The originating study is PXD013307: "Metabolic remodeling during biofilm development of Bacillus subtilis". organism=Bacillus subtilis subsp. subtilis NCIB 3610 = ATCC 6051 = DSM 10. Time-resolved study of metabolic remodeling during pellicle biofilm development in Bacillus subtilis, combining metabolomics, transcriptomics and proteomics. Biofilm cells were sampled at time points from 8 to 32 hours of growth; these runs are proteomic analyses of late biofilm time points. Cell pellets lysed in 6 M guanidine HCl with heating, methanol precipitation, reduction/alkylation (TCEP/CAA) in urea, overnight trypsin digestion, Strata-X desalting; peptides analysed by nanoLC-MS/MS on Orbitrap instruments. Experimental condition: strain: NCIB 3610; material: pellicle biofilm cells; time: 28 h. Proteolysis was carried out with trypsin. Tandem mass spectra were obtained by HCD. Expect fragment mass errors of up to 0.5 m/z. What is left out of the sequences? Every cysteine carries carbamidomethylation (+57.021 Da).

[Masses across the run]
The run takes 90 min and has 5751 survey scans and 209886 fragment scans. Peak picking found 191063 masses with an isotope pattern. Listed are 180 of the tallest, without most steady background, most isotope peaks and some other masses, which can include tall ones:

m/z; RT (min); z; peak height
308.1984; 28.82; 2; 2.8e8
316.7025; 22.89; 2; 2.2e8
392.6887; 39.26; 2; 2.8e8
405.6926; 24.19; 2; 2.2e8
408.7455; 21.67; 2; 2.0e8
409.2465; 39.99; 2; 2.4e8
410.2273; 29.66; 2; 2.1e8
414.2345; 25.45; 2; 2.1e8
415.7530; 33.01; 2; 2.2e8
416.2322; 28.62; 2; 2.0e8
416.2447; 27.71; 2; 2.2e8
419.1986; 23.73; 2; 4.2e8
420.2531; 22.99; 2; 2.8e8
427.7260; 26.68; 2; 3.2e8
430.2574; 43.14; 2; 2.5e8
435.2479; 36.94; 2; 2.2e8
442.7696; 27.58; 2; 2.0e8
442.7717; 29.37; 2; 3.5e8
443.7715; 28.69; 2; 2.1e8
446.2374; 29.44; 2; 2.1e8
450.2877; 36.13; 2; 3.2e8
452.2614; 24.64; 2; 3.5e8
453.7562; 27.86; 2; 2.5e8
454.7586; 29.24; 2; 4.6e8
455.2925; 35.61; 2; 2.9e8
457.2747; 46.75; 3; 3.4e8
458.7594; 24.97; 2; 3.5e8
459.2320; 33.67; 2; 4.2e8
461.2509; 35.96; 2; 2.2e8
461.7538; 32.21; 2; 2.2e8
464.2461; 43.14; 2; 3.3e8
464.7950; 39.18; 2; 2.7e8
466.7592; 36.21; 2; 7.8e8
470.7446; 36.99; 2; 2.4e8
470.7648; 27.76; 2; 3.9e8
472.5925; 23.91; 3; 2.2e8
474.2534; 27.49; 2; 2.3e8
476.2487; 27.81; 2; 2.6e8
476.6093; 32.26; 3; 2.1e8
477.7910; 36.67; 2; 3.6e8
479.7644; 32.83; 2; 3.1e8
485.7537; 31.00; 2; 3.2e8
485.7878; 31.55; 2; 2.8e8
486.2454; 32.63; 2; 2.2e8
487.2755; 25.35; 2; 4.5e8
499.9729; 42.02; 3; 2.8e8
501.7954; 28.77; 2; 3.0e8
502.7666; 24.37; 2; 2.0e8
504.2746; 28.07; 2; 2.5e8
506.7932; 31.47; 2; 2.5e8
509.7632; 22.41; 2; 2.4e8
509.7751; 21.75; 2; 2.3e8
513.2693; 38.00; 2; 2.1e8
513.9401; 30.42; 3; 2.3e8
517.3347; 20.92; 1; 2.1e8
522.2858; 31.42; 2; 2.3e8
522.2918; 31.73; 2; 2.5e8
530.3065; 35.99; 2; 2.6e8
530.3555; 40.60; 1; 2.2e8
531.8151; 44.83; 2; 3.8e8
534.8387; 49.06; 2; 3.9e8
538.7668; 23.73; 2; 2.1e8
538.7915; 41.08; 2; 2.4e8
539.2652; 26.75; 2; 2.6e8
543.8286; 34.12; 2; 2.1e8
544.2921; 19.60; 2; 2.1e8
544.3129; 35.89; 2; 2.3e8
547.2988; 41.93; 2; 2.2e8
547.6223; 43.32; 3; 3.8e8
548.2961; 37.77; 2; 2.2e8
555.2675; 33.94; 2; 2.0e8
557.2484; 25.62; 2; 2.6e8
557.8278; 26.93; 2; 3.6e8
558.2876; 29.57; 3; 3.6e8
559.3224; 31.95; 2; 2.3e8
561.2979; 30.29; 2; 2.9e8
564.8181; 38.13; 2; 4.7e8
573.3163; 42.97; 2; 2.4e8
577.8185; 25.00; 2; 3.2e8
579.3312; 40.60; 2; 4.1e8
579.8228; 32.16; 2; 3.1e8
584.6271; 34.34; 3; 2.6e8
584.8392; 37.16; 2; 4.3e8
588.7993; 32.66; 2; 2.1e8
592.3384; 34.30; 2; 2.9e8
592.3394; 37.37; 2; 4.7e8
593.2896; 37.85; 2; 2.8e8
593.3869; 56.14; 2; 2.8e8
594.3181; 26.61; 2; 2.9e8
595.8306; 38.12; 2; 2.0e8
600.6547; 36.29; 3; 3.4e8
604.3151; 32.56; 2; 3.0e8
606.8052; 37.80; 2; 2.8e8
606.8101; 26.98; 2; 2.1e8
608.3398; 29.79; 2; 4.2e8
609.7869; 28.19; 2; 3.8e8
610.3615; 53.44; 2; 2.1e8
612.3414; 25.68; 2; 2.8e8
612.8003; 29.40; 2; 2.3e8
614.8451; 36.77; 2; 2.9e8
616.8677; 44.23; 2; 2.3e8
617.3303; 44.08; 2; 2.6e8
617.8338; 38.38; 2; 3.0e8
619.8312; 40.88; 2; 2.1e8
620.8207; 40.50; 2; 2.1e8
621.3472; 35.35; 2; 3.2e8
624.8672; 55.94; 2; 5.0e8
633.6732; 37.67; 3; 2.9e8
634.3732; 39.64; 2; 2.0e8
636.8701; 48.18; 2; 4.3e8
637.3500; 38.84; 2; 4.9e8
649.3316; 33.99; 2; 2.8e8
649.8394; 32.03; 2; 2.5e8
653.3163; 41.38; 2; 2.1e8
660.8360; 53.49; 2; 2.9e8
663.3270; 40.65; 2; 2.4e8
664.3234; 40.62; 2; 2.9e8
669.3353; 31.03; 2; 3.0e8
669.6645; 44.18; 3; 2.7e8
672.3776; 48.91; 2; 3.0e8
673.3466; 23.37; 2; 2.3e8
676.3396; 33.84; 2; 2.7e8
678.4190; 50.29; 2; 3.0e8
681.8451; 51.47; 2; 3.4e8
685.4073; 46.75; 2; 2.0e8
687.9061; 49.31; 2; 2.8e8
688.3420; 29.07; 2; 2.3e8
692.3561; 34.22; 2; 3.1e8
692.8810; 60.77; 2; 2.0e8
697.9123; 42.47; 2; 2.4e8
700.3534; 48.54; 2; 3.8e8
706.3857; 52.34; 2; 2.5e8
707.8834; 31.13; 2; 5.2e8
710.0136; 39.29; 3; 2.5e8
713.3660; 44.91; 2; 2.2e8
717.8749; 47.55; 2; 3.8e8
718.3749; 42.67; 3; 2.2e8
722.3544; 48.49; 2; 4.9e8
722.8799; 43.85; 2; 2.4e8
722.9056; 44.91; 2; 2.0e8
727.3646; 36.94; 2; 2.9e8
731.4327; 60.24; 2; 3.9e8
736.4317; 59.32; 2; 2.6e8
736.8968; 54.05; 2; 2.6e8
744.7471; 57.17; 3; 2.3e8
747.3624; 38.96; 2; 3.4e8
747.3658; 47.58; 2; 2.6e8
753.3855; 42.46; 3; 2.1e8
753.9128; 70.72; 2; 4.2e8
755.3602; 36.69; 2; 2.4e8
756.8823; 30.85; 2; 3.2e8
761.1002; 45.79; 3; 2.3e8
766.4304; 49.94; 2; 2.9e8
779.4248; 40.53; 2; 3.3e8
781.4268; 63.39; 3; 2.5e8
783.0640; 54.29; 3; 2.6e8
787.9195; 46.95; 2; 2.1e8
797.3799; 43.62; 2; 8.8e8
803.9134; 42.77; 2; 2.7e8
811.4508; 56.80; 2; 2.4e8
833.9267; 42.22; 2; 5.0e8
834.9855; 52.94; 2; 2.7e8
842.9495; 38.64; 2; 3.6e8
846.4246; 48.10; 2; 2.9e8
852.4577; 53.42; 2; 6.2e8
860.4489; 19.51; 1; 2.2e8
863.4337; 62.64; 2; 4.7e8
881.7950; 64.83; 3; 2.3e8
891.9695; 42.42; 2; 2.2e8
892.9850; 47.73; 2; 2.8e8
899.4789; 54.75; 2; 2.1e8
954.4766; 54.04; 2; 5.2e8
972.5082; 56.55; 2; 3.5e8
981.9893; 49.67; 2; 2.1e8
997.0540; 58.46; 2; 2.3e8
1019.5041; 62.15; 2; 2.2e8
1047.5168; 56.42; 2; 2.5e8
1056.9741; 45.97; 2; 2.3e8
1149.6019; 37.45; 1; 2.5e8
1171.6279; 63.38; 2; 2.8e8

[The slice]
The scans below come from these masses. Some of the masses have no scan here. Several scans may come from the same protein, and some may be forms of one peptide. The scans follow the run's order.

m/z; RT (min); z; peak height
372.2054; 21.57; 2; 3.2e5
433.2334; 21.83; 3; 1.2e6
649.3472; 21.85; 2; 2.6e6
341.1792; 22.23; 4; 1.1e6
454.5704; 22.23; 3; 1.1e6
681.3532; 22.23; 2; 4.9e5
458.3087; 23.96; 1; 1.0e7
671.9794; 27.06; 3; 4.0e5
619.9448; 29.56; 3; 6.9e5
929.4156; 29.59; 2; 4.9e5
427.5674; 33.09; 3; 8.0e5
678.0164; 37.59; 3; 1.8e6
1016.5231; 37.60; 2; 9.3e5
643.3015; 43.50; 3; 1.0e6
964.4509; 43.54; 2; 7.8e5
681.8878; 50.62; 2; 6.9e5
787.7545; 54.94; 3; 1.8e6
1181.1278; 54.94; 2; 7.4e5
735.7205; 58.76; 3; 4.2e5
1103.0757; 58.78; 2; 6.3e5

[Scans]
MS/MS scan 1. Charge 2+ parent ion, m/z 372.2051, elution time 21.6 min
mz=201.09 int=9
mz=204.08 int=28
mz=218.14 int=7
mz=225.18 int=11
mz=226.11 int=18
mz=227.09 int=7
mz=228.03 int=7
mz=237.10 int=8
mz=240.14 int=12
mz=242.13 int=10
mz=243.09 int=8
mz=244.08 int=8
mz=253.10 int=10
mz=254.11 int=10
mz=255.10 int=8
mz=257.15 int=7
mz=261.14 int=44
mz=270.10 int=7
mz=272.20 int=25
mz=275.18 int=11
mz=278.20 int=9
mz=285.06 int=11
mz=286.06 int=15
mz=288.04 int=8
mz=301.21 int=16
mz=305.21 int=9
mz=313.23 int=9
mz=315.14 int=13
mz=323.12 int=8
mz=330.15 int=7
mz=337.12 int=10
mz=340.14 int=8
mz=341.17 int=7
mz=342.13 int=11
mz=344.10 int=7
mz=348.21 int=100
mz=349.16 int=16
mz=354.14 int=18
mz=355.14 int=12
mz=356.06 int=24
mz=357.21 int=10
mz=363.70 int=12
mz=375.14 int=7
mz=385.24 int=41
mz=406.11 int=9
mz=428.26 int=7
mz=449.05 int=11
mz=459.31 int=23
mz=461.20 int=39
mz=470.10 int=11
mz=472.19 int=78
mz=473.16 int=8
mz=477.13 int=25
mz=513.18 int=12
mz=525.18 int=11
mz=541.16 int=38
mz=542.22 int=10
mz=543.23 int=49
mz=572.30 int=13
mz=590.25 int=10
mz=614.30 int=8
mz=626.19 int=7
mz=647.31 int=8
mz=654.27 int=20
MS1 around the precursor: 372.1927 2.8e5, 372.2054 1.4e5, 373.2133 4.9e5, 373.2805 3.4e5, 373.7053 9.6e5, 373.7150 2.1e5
Interpretation: EAASLRP
Posterior probability: 0.99
Other contenders: nothing close
Labelled peaks: b2 201.09; y2 or b3 272.20; y3 385.24; y4 or b5 472.19; y5 543.23; y6 614.30

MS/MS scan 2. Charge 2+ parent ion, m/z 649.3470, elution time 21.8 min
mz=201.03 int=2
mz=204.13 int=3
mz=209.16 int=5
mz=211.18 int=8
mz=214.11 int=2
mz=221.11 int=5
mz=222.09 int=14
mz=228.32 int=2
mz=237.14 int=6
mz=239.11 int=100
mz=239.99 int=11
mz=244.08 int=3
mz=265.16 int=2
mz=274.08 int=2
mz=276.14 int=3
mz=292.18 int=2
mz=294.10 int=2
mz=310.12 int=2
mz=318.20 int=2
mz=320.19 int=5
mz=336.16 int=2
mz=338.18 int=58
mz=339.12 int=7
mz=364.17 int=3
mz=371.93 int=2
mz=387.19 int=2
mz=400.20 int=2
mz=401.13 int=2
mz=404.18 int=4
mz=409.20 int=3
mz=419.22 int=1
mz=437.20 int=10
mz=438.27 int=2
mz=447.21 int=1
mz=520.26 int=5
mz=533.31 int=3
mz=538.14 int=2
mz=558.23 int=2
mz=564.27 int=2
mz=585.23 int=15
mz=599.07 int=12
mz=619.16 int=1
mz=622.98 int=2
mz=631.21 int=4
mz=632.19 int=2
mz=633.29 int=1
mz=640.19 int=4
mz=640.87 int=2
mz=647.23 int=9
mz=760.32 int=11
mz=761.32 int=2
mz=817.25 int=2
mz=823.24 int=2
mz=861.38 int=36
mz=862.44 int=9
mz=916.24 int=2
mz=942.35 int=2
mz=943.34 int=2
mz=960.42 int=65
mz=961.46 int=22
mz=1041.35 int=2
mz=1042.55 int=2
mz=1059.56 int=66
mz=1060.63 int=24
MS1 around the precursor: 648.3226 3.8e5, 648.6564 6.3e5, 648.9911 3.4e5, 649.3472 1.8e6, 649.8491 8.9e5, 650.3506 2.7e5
Interpretation: THVVTLNEQTR
Posterior probability: 0.99
Other contenders: nothing close
Labelled peaks: a2 211.18; b2-H2O 221.11; b2 239.11; y2 276.14; a3 310.12; b3-H2O 320.19; b3 338.18; y3 404.18; a4 409.20; b4 437.20; b4 isotope 438.27; b5-H2O 520.26; y4 533.31; b5 538.14; y10^2+ 599.07; y5 647.23; y6 760.32; y6 isotope 761.32; y7 861.38; y7 isotope 862.44; y8-NH3 943.34; y8 960.42; y8 isotope 961.46; y9-NH3 1042.55; y9 1059.56; y9 isotope 1060.63

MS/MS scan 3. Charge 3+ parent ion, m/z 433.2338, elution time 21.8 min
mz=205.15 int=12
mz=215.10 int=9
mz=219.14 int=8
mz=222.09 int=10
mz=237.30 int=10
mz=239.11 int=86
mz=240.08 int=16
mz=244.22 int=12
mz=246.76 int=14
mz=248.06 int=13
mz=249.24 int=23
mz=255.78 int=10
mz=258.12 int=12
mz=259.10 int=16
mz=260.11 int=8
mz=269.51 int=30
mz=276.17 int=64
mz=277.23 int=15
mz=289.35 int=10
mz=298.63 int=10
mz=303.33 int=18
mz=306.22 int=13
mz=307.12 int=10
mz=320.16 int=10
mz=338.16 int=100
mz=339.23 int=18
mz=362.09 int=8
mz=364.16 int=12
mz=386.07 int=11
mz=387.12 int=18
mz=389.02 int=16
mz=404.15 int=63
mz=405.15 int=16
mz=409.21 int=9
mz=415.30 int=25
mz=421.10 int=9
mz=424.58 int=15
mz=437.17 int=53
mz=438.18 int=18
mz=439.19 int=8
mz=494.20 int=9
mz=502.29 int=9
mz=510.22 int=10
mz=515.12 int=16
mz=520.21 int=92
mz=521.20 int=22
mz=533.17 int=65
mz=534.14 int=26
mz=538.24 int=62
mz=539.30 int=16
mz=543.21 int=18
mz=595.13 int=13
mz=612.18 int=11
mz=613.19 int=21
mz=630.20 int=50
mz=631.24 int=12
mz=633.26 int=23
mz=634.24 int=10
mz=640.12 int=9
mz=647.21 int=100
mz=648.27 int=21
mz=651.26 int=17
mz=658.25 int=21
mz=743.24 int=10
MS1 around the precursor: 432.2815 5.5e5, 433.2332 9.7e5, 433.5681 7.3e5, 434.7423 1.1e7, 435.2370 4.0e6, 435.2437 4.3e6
The same neutral mass as scan 2, in a different charge state and at about the same time. The peaks in common include scan 2's b2, b3, b4, b5, y2, y3, y4 and y5.
Interpretation: THVVTLNEQTR
Posterior probability: 0.99
Other contenders: nothing close
Labelled peaks: b4^2+ 219.14; b2 239.11; y2-H2O 258.12; y2-NH3 259.10; y2 276.17; b3 338.16; y3-NH3 387.12; y3 404.15; y3 isotope 405.15; b4 437.17; b4 isotope 438.18; b5-H2O 520.21; b5-H2O isotope 521.20; y4 533.17; y4 isotope 534.14; b5 538.24; b5 isotope 539.30; y5 647.21; y5 isotope 648.27; b6 651.26

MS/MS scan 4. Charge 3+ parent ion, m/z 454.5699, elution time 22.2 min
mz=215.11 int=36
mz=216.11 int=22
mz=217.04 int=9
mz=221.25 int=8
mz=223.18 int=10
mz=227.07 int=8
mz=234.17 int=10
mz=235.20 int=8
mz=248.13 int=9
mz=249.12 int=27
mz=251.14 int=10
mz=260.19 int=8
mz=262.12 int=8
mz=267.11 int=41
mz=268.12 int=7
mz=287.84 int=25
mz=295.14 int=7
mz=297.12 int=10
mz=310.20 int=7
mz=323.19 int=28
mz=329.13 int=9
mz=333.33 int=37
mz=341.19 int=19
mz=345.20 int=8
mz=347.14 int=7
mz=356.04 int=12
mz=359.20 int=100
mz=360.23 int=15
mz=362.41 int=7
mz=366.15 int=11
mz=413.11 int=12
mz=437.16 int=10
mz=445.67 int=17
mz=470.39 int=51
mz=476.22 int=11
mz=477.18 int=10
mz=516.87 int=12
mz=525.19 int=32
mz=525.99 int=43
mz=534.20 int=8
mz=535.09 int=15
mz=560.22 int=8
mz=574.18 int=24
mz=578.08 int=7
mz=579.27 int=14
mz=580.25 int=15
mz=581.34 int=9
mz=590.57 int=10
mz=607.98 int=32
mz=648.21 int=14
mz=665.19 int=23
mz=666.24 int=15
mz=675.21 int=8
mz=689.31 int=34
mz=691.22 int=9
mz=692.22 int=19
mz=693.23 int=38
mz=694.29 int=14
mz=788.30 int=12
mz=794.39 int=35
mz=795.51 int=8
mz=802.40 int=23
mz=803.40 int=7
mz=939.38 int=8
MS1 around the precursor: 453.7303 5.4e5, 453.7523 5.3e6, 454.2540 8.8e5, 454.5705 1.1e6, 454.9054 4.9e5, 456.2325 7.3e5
Interpretation: FFQHIDSKPSR
Posterior probability: 0.99
Other contenders: nothing close
Labelled peaks: y2 262.12; a2 267.11; y5^2+ 287.84; b2 295.14; y3-H2O 341.19; y6^2+ 345.20; y3 359.20; y3 isotope 360.23; y8^2+ 470.39; y9^2+ 534.20; b4 560.22; y5 574.18; y10^2+ 607.98; y6 689.31; b6 788.30; y7 802.40; y7 isotope 803.40; y8 939.38

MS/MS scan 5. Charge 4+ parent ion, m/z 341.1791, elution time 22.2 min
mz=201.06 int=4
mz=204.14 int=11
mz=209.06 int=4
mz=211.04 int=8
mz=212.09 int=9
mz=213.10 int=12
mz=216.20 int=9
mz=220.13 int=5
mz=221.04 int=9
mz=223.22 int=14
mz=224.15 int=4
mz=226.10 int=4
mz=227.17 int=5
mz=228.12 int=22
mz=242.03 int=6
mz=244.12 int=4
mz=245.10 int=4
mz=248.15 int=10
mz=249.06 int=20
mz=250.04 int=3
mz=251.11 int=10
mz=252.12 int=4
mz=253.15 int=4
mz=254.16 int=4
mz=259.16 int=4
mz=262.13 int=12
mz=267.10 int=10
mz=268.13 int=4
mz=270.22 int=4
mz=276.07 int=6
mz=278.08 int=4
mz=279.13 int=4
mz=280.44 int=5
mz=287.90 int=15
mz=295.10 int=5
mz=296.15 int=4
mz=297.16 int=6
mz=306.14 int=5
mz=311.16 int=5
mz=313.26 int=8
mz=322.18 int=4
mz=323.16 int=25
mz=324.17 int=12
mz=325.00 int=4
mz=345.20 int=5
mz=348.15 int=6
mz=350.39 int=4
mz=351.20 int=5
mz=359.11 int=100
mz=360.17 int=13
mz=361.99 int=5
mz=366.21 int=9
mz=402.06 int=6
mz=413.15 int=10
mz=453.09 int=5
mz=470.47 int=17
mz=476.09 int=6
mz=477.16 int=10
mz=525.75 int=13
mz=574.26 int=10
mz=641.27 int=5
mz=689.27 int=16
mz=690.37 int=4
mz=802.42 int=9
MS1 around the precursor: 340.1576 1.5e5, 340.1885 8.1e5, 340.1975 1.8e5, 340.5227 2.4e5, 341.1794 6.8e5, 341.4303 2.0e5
The same neutral mass as scan 4, at another charge and at about the same time. Recurring here: scan 4's y2, y3, y5, y5^2+, y6, y6^2+, y7 and y8^2+.
Interpretation: FFQHIDSKPSR
Posterior probability: 0.99
Other contenders: nothing close
Labelled peaks: y2 262.13; a2 267.10; y5^2+ 287.90; b2 295.10; y6^2+ 345.20; y3 359.11; y3 isotope 360.17; y8^2+ 470.47; y5 574.26; y6 689.27; y6 isotope 690.37; y7 802.42

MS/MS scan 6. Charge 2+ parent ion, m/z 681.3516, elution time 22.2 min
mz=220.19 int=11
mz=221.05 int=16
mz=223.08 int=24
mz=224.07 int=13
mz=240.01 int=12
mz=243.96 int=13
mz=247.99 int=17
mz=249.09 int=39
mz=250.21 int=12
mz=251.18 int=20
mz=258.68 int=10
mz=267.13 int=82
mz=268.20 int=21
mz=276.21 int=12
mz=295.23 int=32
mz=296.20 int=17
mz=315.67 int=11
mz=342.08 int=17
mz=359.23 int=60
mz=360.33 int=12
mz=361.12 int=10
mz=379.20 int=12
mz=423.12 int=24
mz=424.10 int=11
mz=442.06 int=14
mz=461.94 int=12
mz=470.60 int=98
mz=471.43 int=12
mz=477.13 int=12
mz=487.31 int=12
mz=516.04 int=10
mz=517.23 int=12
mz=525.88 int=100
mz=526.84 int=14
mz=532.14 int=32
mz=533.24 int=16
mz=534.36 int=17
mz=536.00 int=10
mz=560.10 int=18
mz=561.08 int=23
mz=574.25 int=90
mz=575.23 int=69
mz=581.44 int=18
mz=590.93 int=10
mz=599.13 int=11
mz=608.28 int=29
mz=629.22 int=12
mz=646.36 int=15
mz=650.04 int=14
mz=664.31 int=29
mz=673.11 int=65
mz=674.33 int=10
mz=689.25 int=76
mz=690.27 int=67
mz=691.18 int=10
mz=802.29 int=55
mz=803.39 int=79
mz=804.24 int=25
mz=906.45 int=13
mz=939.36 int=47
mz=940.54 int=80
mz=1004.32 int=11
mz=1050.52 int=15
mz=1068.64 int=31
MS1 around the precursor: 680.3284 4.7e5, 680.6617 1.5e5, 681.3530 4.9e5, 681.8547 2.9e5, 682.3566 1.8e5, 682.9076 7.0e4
The same neutral mass as scan 4, at another charge and at about the same time. Shared peaks include scan 4's b4, y3, y5, y6, y7, y8, y8^2+ and y9^2+.
Interpretation: FFQHIDSKPSR
Posterior probability: 0.99
Other contenders: nothing close
Labelled peaks: y2-H2O 243.96; a2 267.13; b2 295.23; y3-NH3 342.08; y3 359.23; y3 isotope 360.33; b3 423.12; y8^2+ 470.60; y4 487.31; a4 532.14; y9^2+ 534.36; b4 560.10; y5 574.25; y6 689.25; y7 802.29; y8 939.36

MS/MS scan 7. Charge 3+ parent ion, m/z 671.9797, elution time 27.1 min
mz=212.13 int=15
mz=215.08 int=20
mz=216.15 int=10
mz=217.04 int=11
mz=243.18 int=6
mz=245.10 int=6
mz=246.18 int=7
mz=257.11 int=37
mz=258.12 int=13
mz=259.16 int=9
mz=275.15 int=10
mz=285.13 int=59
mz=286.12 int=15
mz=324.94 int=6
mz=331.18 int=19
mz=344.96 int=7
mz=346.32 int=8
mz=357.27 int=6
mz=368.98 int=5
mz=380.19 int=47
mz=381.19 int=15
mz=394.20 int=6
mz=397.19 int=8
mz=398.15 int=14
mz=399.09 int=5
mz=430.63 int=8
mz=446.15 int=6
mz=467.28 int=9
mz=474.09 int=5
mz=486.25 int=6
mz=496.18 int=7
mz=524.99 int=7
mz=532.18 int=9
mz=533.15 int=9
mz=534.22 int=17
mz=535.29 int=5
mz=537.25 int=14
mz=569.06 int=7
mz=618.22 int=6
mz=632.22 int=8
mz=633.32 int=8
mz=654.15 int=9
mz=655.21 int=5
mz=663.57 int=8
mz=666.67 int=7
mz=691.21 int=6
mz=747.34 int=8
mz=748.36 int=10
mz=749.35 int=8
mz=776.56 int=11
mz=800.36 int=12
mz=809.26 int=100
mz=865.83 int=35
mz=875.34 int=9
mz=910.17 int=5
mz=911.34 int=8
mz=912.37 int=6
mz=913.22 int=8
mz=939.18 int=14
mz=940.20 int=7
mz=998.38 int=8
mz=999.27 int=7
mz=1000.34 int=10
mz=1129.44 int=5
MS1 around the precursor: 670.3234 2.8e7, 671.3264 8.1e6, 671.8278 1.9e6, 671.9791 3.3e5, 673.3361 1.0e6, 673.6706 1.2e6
Interpretation: HFIPNGNADDLEAECRR
Posterior probability: 0.99
Other contenders: nothing close
Labelled peaks: y3^2+ 246.18; a2 257.11; b2 285.13; y2 331.18; y5^2+ 346.32; b3-H2O 380.19; b3-H2O isotope 381.19; b3 398.15; y7^2+ or a4 467.28; y8^2+ 524.99; b10-H2O^2+ 532.18; y5 691.21; y14^2+ 809.26; y15^2+ 865.83; b16-H2O^2+ 911.34; y16^2+ 939.18

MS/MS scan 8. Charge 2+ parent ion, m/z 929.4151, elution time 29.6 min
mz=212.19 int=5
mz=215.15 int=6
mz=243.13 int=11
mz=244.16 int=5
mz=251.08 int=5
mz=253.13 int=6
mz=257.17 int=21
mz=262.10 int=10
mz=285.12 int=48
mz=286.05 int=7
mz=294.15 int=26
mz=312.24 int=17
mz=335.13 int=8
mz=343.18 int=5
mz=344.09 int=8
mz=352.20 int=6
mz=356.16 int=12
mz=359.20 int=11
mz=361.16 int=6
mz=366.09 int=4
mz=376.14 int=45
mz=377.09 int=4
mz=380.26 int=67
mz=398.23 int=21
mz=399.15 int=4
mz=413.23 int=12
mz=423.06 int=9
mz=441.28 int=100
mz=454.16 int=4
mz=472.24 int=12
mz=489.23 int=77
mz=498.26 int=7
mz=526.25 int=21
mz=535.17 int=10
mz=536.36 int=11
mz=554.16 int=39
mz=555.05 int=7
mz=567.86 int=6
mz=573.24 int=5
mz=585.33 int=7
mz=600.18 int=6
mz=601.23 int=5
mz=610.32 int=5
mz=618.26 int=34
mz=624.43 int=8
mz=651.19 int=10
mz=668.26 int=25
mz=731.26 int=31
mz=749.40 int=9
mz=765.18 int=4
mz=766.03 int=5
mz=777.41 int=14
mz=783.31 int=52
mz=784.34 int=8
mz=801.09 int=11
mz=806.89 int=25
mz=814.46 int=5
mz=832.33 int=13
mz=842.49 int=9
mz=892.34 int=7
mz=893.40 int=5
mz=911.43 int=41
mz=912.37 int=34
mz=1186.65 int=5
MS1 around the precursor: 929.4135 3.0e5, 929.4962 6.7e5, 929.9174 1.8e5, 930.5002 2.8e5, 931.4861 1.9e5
Relative to scan 7, this peptide measures about 156.10 Da lighter. Recurring here: that scan's b2 and b3. Shifted by that mass, divided by the ion's charge: scan 7's y5 to 535.17 (y4 here), y14^2+ to 731.26 (y13^2+ here).
Interpretation: HFIPNGNADDLEAECR
Posterior probability: 0.90
Other contenders: nothing close
Labelled peaks: a2 257.17; b2 285.12; y2 335.13; b3-H2O 380.26; b3 398.23; b3 isotope 399.15; y4 535.17; y13^2+ 731.26; y6 777.41; b15^2+ 842.49; y7 892.34; y7 isotope 893.40

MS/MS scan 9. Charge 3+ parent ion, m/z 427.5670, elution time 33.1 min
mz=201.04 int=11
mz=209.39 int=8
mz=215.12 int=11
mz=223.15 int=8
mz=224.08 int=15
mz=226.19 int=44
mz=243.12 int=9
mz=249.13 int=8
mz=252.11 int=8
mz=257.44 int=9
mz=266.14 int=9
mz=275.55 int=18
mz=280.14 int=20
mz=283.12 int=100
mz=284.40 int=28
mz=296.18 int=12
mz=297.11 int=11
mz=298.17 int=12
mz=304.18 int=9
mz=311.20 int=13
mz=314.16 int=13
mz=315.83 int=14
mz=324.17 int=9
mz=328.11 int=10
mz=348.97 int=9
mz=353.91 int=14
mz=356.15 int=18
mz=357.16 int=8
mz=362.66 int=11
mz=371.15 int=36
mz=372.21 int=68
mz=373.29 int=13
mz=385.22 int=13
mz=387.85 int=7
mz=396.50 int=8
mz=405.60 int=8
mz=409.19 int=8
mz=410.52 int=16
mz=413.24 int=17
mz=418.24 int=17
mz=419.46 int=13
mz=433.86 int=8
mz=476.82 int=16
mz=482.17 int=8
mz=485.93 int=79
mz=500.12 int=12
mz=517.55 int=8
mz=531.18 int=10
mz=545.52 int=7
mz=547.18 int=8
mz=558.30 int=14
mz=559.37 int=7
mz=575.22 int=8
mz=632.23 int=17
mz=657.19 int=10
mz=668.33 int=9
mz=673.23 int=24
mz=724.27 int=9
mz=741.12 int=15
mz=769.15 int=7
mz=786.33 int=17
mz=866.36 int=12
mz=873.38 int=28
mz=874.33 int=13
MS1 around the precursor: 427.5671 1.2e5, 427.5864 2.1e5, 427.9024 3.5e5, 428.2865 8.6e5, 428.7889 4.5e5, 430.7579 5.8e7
Interpretation: YFPSIDSVPKK
Posterior probability: 0.99
Other contenders: nothing close
Labelled peaks: a2 283.12; b2 311.20; y3 372.21; y3 isotope 373.29; b7-H2O^2+ 396.50; b7^2+ 405.60; y9^2+ 485.93; y5 558.30; y6 673.23; y7 786.33; y8 873.38; y8 isotope 874.33

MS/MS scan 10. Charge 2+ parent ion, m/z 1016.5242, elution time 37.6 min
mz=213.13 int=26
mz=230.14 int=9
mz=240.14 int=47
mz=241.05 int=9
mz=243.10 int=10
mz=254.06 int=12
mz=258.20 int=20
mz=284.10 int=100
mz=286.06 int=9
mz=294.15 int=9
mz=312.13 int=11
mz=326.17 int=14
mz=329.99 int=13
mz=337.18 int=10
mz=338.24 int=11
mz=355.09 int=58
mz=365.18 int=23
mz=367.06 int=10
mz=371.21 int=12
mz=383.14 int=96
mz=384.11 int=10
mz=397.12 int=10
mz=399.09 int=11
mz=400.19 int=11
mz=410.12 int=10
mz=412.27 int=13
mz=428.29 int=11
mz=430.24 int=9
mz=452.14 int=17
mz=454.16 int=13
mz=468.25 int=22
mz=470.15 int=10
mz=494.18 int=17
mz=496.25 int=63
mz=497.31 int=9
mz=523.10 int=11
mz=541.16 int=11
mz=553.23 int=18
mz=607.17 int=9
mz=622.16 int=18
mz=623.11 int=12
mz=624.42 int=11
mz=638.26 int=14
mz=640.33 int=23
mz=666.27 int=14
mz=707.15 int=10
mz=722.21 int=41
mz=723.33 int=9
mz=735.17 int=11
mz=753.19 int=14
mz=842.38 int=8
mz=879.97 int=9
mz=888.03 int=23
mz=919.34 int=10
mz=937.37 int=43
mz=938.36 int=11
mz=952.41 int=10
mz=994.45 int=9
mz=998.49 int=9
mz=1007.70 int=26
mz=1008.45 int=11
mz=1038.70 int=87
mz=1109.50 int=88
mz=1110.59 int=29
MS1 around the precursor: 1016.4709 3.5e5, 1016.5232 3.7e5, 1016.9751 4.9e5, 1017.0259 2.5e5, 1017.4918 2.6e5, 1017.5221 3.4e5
Interpretation: EKPDAVLGLATGGTPEGTYR
Posterior probability: 0.99
Other contenders: nothing close
Labelled peaks: a2 230.14; b2-H2O 240.14; b2 258.20; b3-H2O 337.18; y2 or b3-NH3 338.24; b3 355.09; b4-H2O 452.14; b4 470.15; y4 496.25; y4 isotope 497.31; b5-H2O 523.10; b5 541.16; b6-H2O 622.16; b6 640.33; y6 722.21; y6 isotope 723.33; y18^2+ 888.03; y9 937.37; y9 isotope 938.36; b10 994.45; prec-H2O^2+ 1007.70; y10 1038.70; y11 1109.50; y11 isotope 1110.59

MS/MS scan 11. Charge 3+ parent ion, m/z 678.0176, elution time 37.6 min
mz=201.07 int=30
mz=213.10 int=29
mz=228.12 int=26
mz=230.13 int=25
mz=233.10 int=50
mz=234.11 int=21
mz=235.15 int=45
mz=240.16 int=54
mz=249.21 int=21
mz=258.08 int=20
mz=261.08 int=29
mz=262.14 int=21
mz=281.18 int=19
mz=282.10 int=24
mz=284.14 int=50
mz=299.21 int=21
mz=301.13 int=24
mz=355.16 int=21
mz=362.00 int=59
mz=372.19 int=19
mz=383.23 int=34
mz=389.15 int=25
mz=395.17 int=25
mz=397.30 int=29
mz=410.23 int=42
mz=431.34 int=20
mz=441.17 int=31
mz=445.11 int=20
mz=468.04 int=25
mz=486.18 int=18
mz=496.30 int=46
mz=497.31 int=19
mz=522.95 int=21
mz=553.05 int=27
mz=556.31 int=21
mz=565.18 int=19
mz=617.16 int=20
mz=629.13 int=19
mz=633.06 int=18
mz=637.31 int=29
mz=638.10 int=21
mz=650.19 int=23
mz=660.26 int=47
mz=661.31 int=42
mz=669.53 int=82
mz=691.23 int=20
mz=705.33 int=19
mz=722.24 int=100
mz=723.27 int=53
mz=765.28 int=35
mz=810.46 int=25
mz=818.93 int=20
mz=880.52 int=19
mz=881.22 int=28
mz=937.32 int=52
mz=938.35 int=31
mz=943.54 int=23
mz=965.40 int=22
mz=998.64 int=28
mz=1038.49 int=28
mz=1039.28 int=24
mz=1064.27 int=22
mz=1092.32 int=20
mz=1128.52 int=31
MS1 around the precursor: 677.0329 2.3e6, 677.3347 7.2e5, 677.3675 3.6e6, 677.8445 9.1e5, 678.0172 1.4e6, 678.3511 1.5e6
Same neutral mass as scan 10, at another charge and at about the same time. Shared peaks include scan 10's b2, b3, y4, y6, y9 and y10.
Interpretation: EKPDAVLGLATGGTPEGTYR
Posterior probability: 0.90
Other contenders: nothing close
Labelled peaks: a2 230.13; b2 258.08; b3 355.16; y4 496.30; y4 isotope 497.31; y6-NH3 705.33; y6 722.24; y6 isotope 723.27; b8 810.46; y8 880.52; y9 937.32; y9 isotope 938.35; y10 1038.49

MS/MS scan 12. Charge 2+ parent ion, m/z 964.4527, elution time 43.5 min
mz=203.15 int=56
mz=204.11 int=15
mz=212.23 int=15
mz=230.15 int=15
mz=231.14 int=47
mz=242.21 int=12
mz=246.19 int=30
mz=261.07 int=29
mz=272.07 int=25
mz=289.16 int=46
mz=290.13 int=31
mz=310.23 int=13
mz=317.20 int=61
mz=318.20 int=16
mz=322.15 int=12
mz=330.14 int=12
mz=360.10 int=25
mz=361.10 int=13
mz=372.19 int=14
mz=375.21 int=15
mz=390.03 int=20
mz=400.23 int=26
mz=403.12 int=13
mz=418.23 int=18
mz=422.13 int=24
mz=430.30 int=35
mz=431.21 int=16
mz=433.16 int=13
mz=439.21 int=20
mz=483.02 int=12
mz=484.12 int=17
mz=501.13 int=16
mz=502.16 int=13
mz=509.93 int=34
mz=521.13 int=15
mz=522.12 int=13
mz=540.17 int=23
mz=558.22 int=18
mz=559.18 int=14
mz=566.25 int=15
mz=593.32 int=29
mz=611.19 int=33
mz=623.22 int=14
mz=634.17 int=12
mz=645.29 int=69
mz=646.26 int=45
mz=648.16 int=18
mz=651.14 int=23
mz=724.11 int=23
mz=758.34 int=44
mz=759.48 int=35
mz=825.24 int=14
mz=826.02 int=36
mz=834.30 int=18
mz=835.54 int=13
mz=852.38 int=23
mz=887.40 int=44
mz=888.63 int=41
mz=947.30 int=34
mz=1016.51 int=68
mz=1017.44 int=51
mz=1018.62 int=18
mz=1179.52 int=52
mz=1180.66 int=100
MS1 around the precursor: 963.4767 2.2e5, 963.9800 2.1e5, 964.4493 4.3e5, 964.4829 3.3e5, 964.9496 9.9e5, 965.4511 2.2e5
Interpretation: VMECQTYEELSQIAAR
Posterior probability: 0.99
Other contenders: nothing close
Labelled peaks: a2 203.15; b2 231.14; y2 246.19; y3 317.20; b3 360.10; y4 430.30; y5 558.22; y6 645.29; b5 648.16; y7 758.34; y8 887.40; y9 1016.51; y9 isotope 1017.44; y10 1179.52

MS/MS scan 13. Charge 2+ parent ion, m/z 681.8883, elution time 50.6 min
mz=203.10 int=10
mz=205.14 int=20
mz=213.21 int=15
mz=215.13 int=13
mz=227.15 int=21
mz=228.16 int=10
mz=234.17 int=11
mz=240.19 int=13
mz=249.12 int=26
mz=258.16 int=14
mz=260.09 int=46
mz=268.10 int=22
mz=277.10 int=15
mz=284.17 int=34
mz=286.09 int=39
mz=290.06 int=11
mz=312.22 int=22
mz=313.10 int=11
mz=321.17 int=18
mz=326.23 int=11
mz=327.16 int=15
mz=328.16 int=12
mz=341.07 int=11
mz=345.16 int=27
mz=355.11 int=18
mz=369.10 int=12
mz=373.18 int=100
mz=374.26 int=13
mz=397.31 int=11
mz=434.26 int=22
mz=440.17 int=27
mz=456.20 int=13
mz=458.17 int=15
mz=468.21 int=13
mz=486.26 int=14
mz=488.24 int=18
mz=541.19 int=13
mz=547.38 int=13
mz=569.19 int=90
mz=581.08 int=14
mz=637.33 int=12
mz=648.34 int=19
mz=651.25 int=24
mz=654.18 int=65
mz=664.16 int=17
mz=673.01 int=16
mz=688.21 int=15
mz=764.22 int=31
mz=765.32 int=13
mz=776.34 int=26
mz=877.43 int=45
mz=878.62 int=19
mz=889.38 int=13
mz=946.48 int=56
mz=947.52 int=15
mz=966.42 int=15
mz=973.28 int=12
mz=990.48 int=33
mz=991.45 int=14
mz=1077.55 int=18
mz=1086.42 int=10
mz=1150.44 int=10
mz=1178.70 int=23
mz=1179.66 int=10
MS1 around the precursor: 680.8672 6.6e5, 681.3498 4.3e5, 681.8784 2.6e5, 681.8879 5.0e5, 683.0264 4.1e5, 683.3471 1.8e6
Interpretation: ALTMGIQTILSSK
Posterior probability: 0.99
Other contenders: nothing close
Labelled peaks: y2 234.17; a3 258.16; b3-H2O 268.10; b3 286.09; y3 321.17; y4 434.26; b5-H2O 456.20; y5 547.38; b6-H2O 569.19; y6 648.34; prec-H2O^2+ 673.01; y7 776.34; y8 889.38; y9 946.48; y9 isotope 947.52; y10 1077.55; y11 1178.70; y11 isotope 1179.66

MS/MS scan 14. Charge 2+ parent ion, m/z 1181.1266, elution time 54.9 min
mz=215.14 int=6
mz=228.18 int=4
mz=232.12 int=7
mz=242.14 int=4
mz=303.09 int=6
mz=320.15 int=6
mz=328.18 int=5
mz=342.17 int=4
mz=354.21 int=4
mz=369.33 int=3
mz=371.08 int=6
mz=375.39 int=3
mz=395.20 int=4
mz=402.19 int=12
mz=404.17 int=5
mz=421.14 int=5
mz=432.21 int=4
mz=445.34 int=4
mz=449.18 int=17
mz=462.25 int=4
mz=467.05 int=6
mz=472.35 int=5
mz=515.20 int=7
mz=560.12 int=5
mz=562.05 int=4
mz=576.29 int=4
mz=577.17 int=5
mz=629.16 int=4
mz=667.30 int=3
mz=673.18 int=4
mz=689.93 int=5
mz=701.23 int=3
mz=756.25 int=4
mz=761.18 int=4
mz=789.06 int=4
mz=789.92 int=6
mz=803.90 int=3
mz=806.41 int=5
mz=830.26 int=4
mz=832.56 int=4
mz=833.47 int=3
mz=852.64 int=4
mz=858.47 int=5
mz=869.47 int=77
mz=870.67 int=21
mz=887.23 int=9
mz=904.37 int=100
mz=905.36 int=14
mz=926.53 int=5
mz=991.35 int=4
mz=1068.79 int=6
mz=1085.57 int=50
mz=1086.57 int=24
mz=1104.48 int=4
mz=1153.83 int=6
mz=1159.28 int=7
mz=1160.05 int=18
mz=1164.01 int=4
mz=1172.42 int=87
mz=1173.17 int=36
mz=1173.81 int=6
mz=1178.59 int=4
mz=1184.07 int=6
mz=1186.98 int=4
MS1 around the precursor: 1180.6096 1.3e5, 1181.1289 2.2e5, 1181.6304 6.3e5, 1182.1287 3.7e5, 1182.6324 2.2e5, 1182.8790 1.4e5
Interpretation: RYEQLVDSLGDTDIQLLGIGR
Posterior probability: 0.99
Other contenders: nothing close
Labelled peaks: y2-NH3 215.14; y2 232.12; b2-NH3 303.09; b2 320.15; y3-NH3 328.18; y4 402.19; a3 421.14; b3-NH3 432.21; b3 449.18; y5 515.20; b4-NH3 560.12; b4 577.17; y8 869.47; y8 isotope 870.67; b7-NH3 887.23; b7 904.37; b7 isotope 905.36; b8 991.35; y10 1085.57; b9 1104.48; prec-H2O^2+ 1172.42

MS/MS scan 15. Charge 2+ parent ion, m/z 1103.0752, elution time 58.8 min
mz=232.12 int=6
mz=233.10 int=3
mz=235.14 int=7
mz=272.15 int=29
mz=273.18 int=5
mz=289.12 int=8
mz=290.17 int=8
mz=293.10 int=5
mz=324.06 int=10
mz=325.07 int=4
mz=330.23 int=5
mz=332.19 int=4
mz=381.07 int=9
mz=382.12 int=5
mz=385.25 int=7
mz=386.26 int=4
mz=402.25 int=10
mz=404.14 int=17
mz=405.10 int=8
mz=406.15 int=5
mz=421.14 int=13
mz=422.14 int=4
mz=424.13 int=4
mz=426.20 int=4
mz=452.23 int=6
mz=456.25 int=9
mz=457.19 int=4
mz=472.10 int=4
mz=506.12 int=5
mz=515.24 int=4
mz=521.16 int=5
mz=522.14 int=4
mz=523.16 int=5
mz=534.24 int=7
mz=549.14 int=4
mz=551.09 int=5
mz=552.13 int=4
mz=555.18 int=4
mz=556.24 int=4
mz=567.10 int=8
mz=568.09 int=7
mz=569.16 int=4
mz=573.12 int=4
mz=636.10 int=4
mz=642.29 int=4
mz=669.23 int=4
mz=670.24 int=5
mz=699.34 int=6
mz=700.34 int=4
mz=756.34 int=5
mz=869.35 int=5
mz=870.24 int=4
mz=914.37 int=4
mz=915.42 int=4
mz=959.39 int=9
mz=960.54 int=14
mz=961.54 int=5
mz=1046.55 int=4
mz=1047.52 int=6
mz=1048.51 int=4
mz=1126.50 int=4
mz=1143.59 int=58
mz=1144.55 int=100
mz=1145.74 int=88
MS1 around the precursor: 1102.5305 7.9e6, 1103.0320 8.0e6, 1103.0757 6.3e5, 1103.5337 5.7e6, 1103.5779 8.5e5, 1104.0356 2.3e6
Against scan 14, the neutral mass is about 156.10 Da lighter. The peaks in common include that scan's y2, y4 and y5. Shifted by that mass: that scan's b3 to 293.10 (b2 here), b4 to 421.14 (b3 here).
Interpretation: YEQLVDSLGDTDIQLLGIGR
Posterior probability: 0.90
Other contenders: nothing close
Labelled peaks: y2 232.12; b2 293.10; y4-NH3 385.25; y4 402.25; b3-NH3 404.14; b3 421.14; b3 isotope 422.14; y5 515.24; b4 534.24

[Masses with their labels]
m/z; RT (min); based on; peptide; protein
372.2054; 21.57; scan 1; EAASLRP; nagB
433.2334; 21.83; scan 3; THVVTLNEQTR; nagB
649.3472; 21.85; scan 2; THVVTLNEQTR; nagB
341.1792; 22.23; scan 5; FFQHIDSKPSR; nagB
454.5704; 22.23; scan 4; FFQHIDSKPSR; nagB
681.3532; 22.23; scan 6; FFQHIDSKPSR; nagB
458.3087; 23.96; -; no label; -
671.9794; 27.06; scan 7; HFIPNGNADDLEAECRR; nagB
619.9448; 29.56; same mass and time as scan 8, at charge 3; HFIPNGNADDLEAECR; nagB
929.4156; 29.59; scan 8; HFIPNGNADDLEAECR; nagB
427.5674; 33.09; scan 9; YFPSIDSVPKK; nagB
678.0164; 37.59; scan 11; EKPDAVLGLATGGTPEGTYR; nagB
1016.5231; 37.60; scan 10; EKPDAVLGLATGGTPEGTYR; nagB
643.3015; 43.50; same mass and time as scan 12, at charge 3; VMECQTYEELSQIAAR; nagB
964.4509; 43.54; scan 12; VMECQTYEELSQIAAR; nagB
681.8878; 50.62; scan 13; ALTMGIQTILSSK; nagB
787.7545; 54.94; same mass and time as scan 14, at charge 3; RYEQLVDSLGDTDIQLLGIGR; nagB
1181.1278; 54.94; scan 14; RYEQLVDSLGDTDIQLLGIGR; nagB
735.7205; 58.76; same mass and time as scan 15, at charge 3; YEQLVDSLGDTDIQLLGIGR; nagB
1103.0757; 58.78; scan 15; YEQLVDSLGDTDIQLLGIGR; nagB

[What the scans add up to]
- Scans 1, 2, 3, 4, 5, 6, 7, 8, 9, 10, 11, 12, 13, 14 and 15: 11 peptides of Glucosamine-6-phosphate deaminase 1 (nagB, O35000). These scans cover residues 3-18, 26-45, 88-135, 152-162, 168-191 and 236-242 of its 242 residues.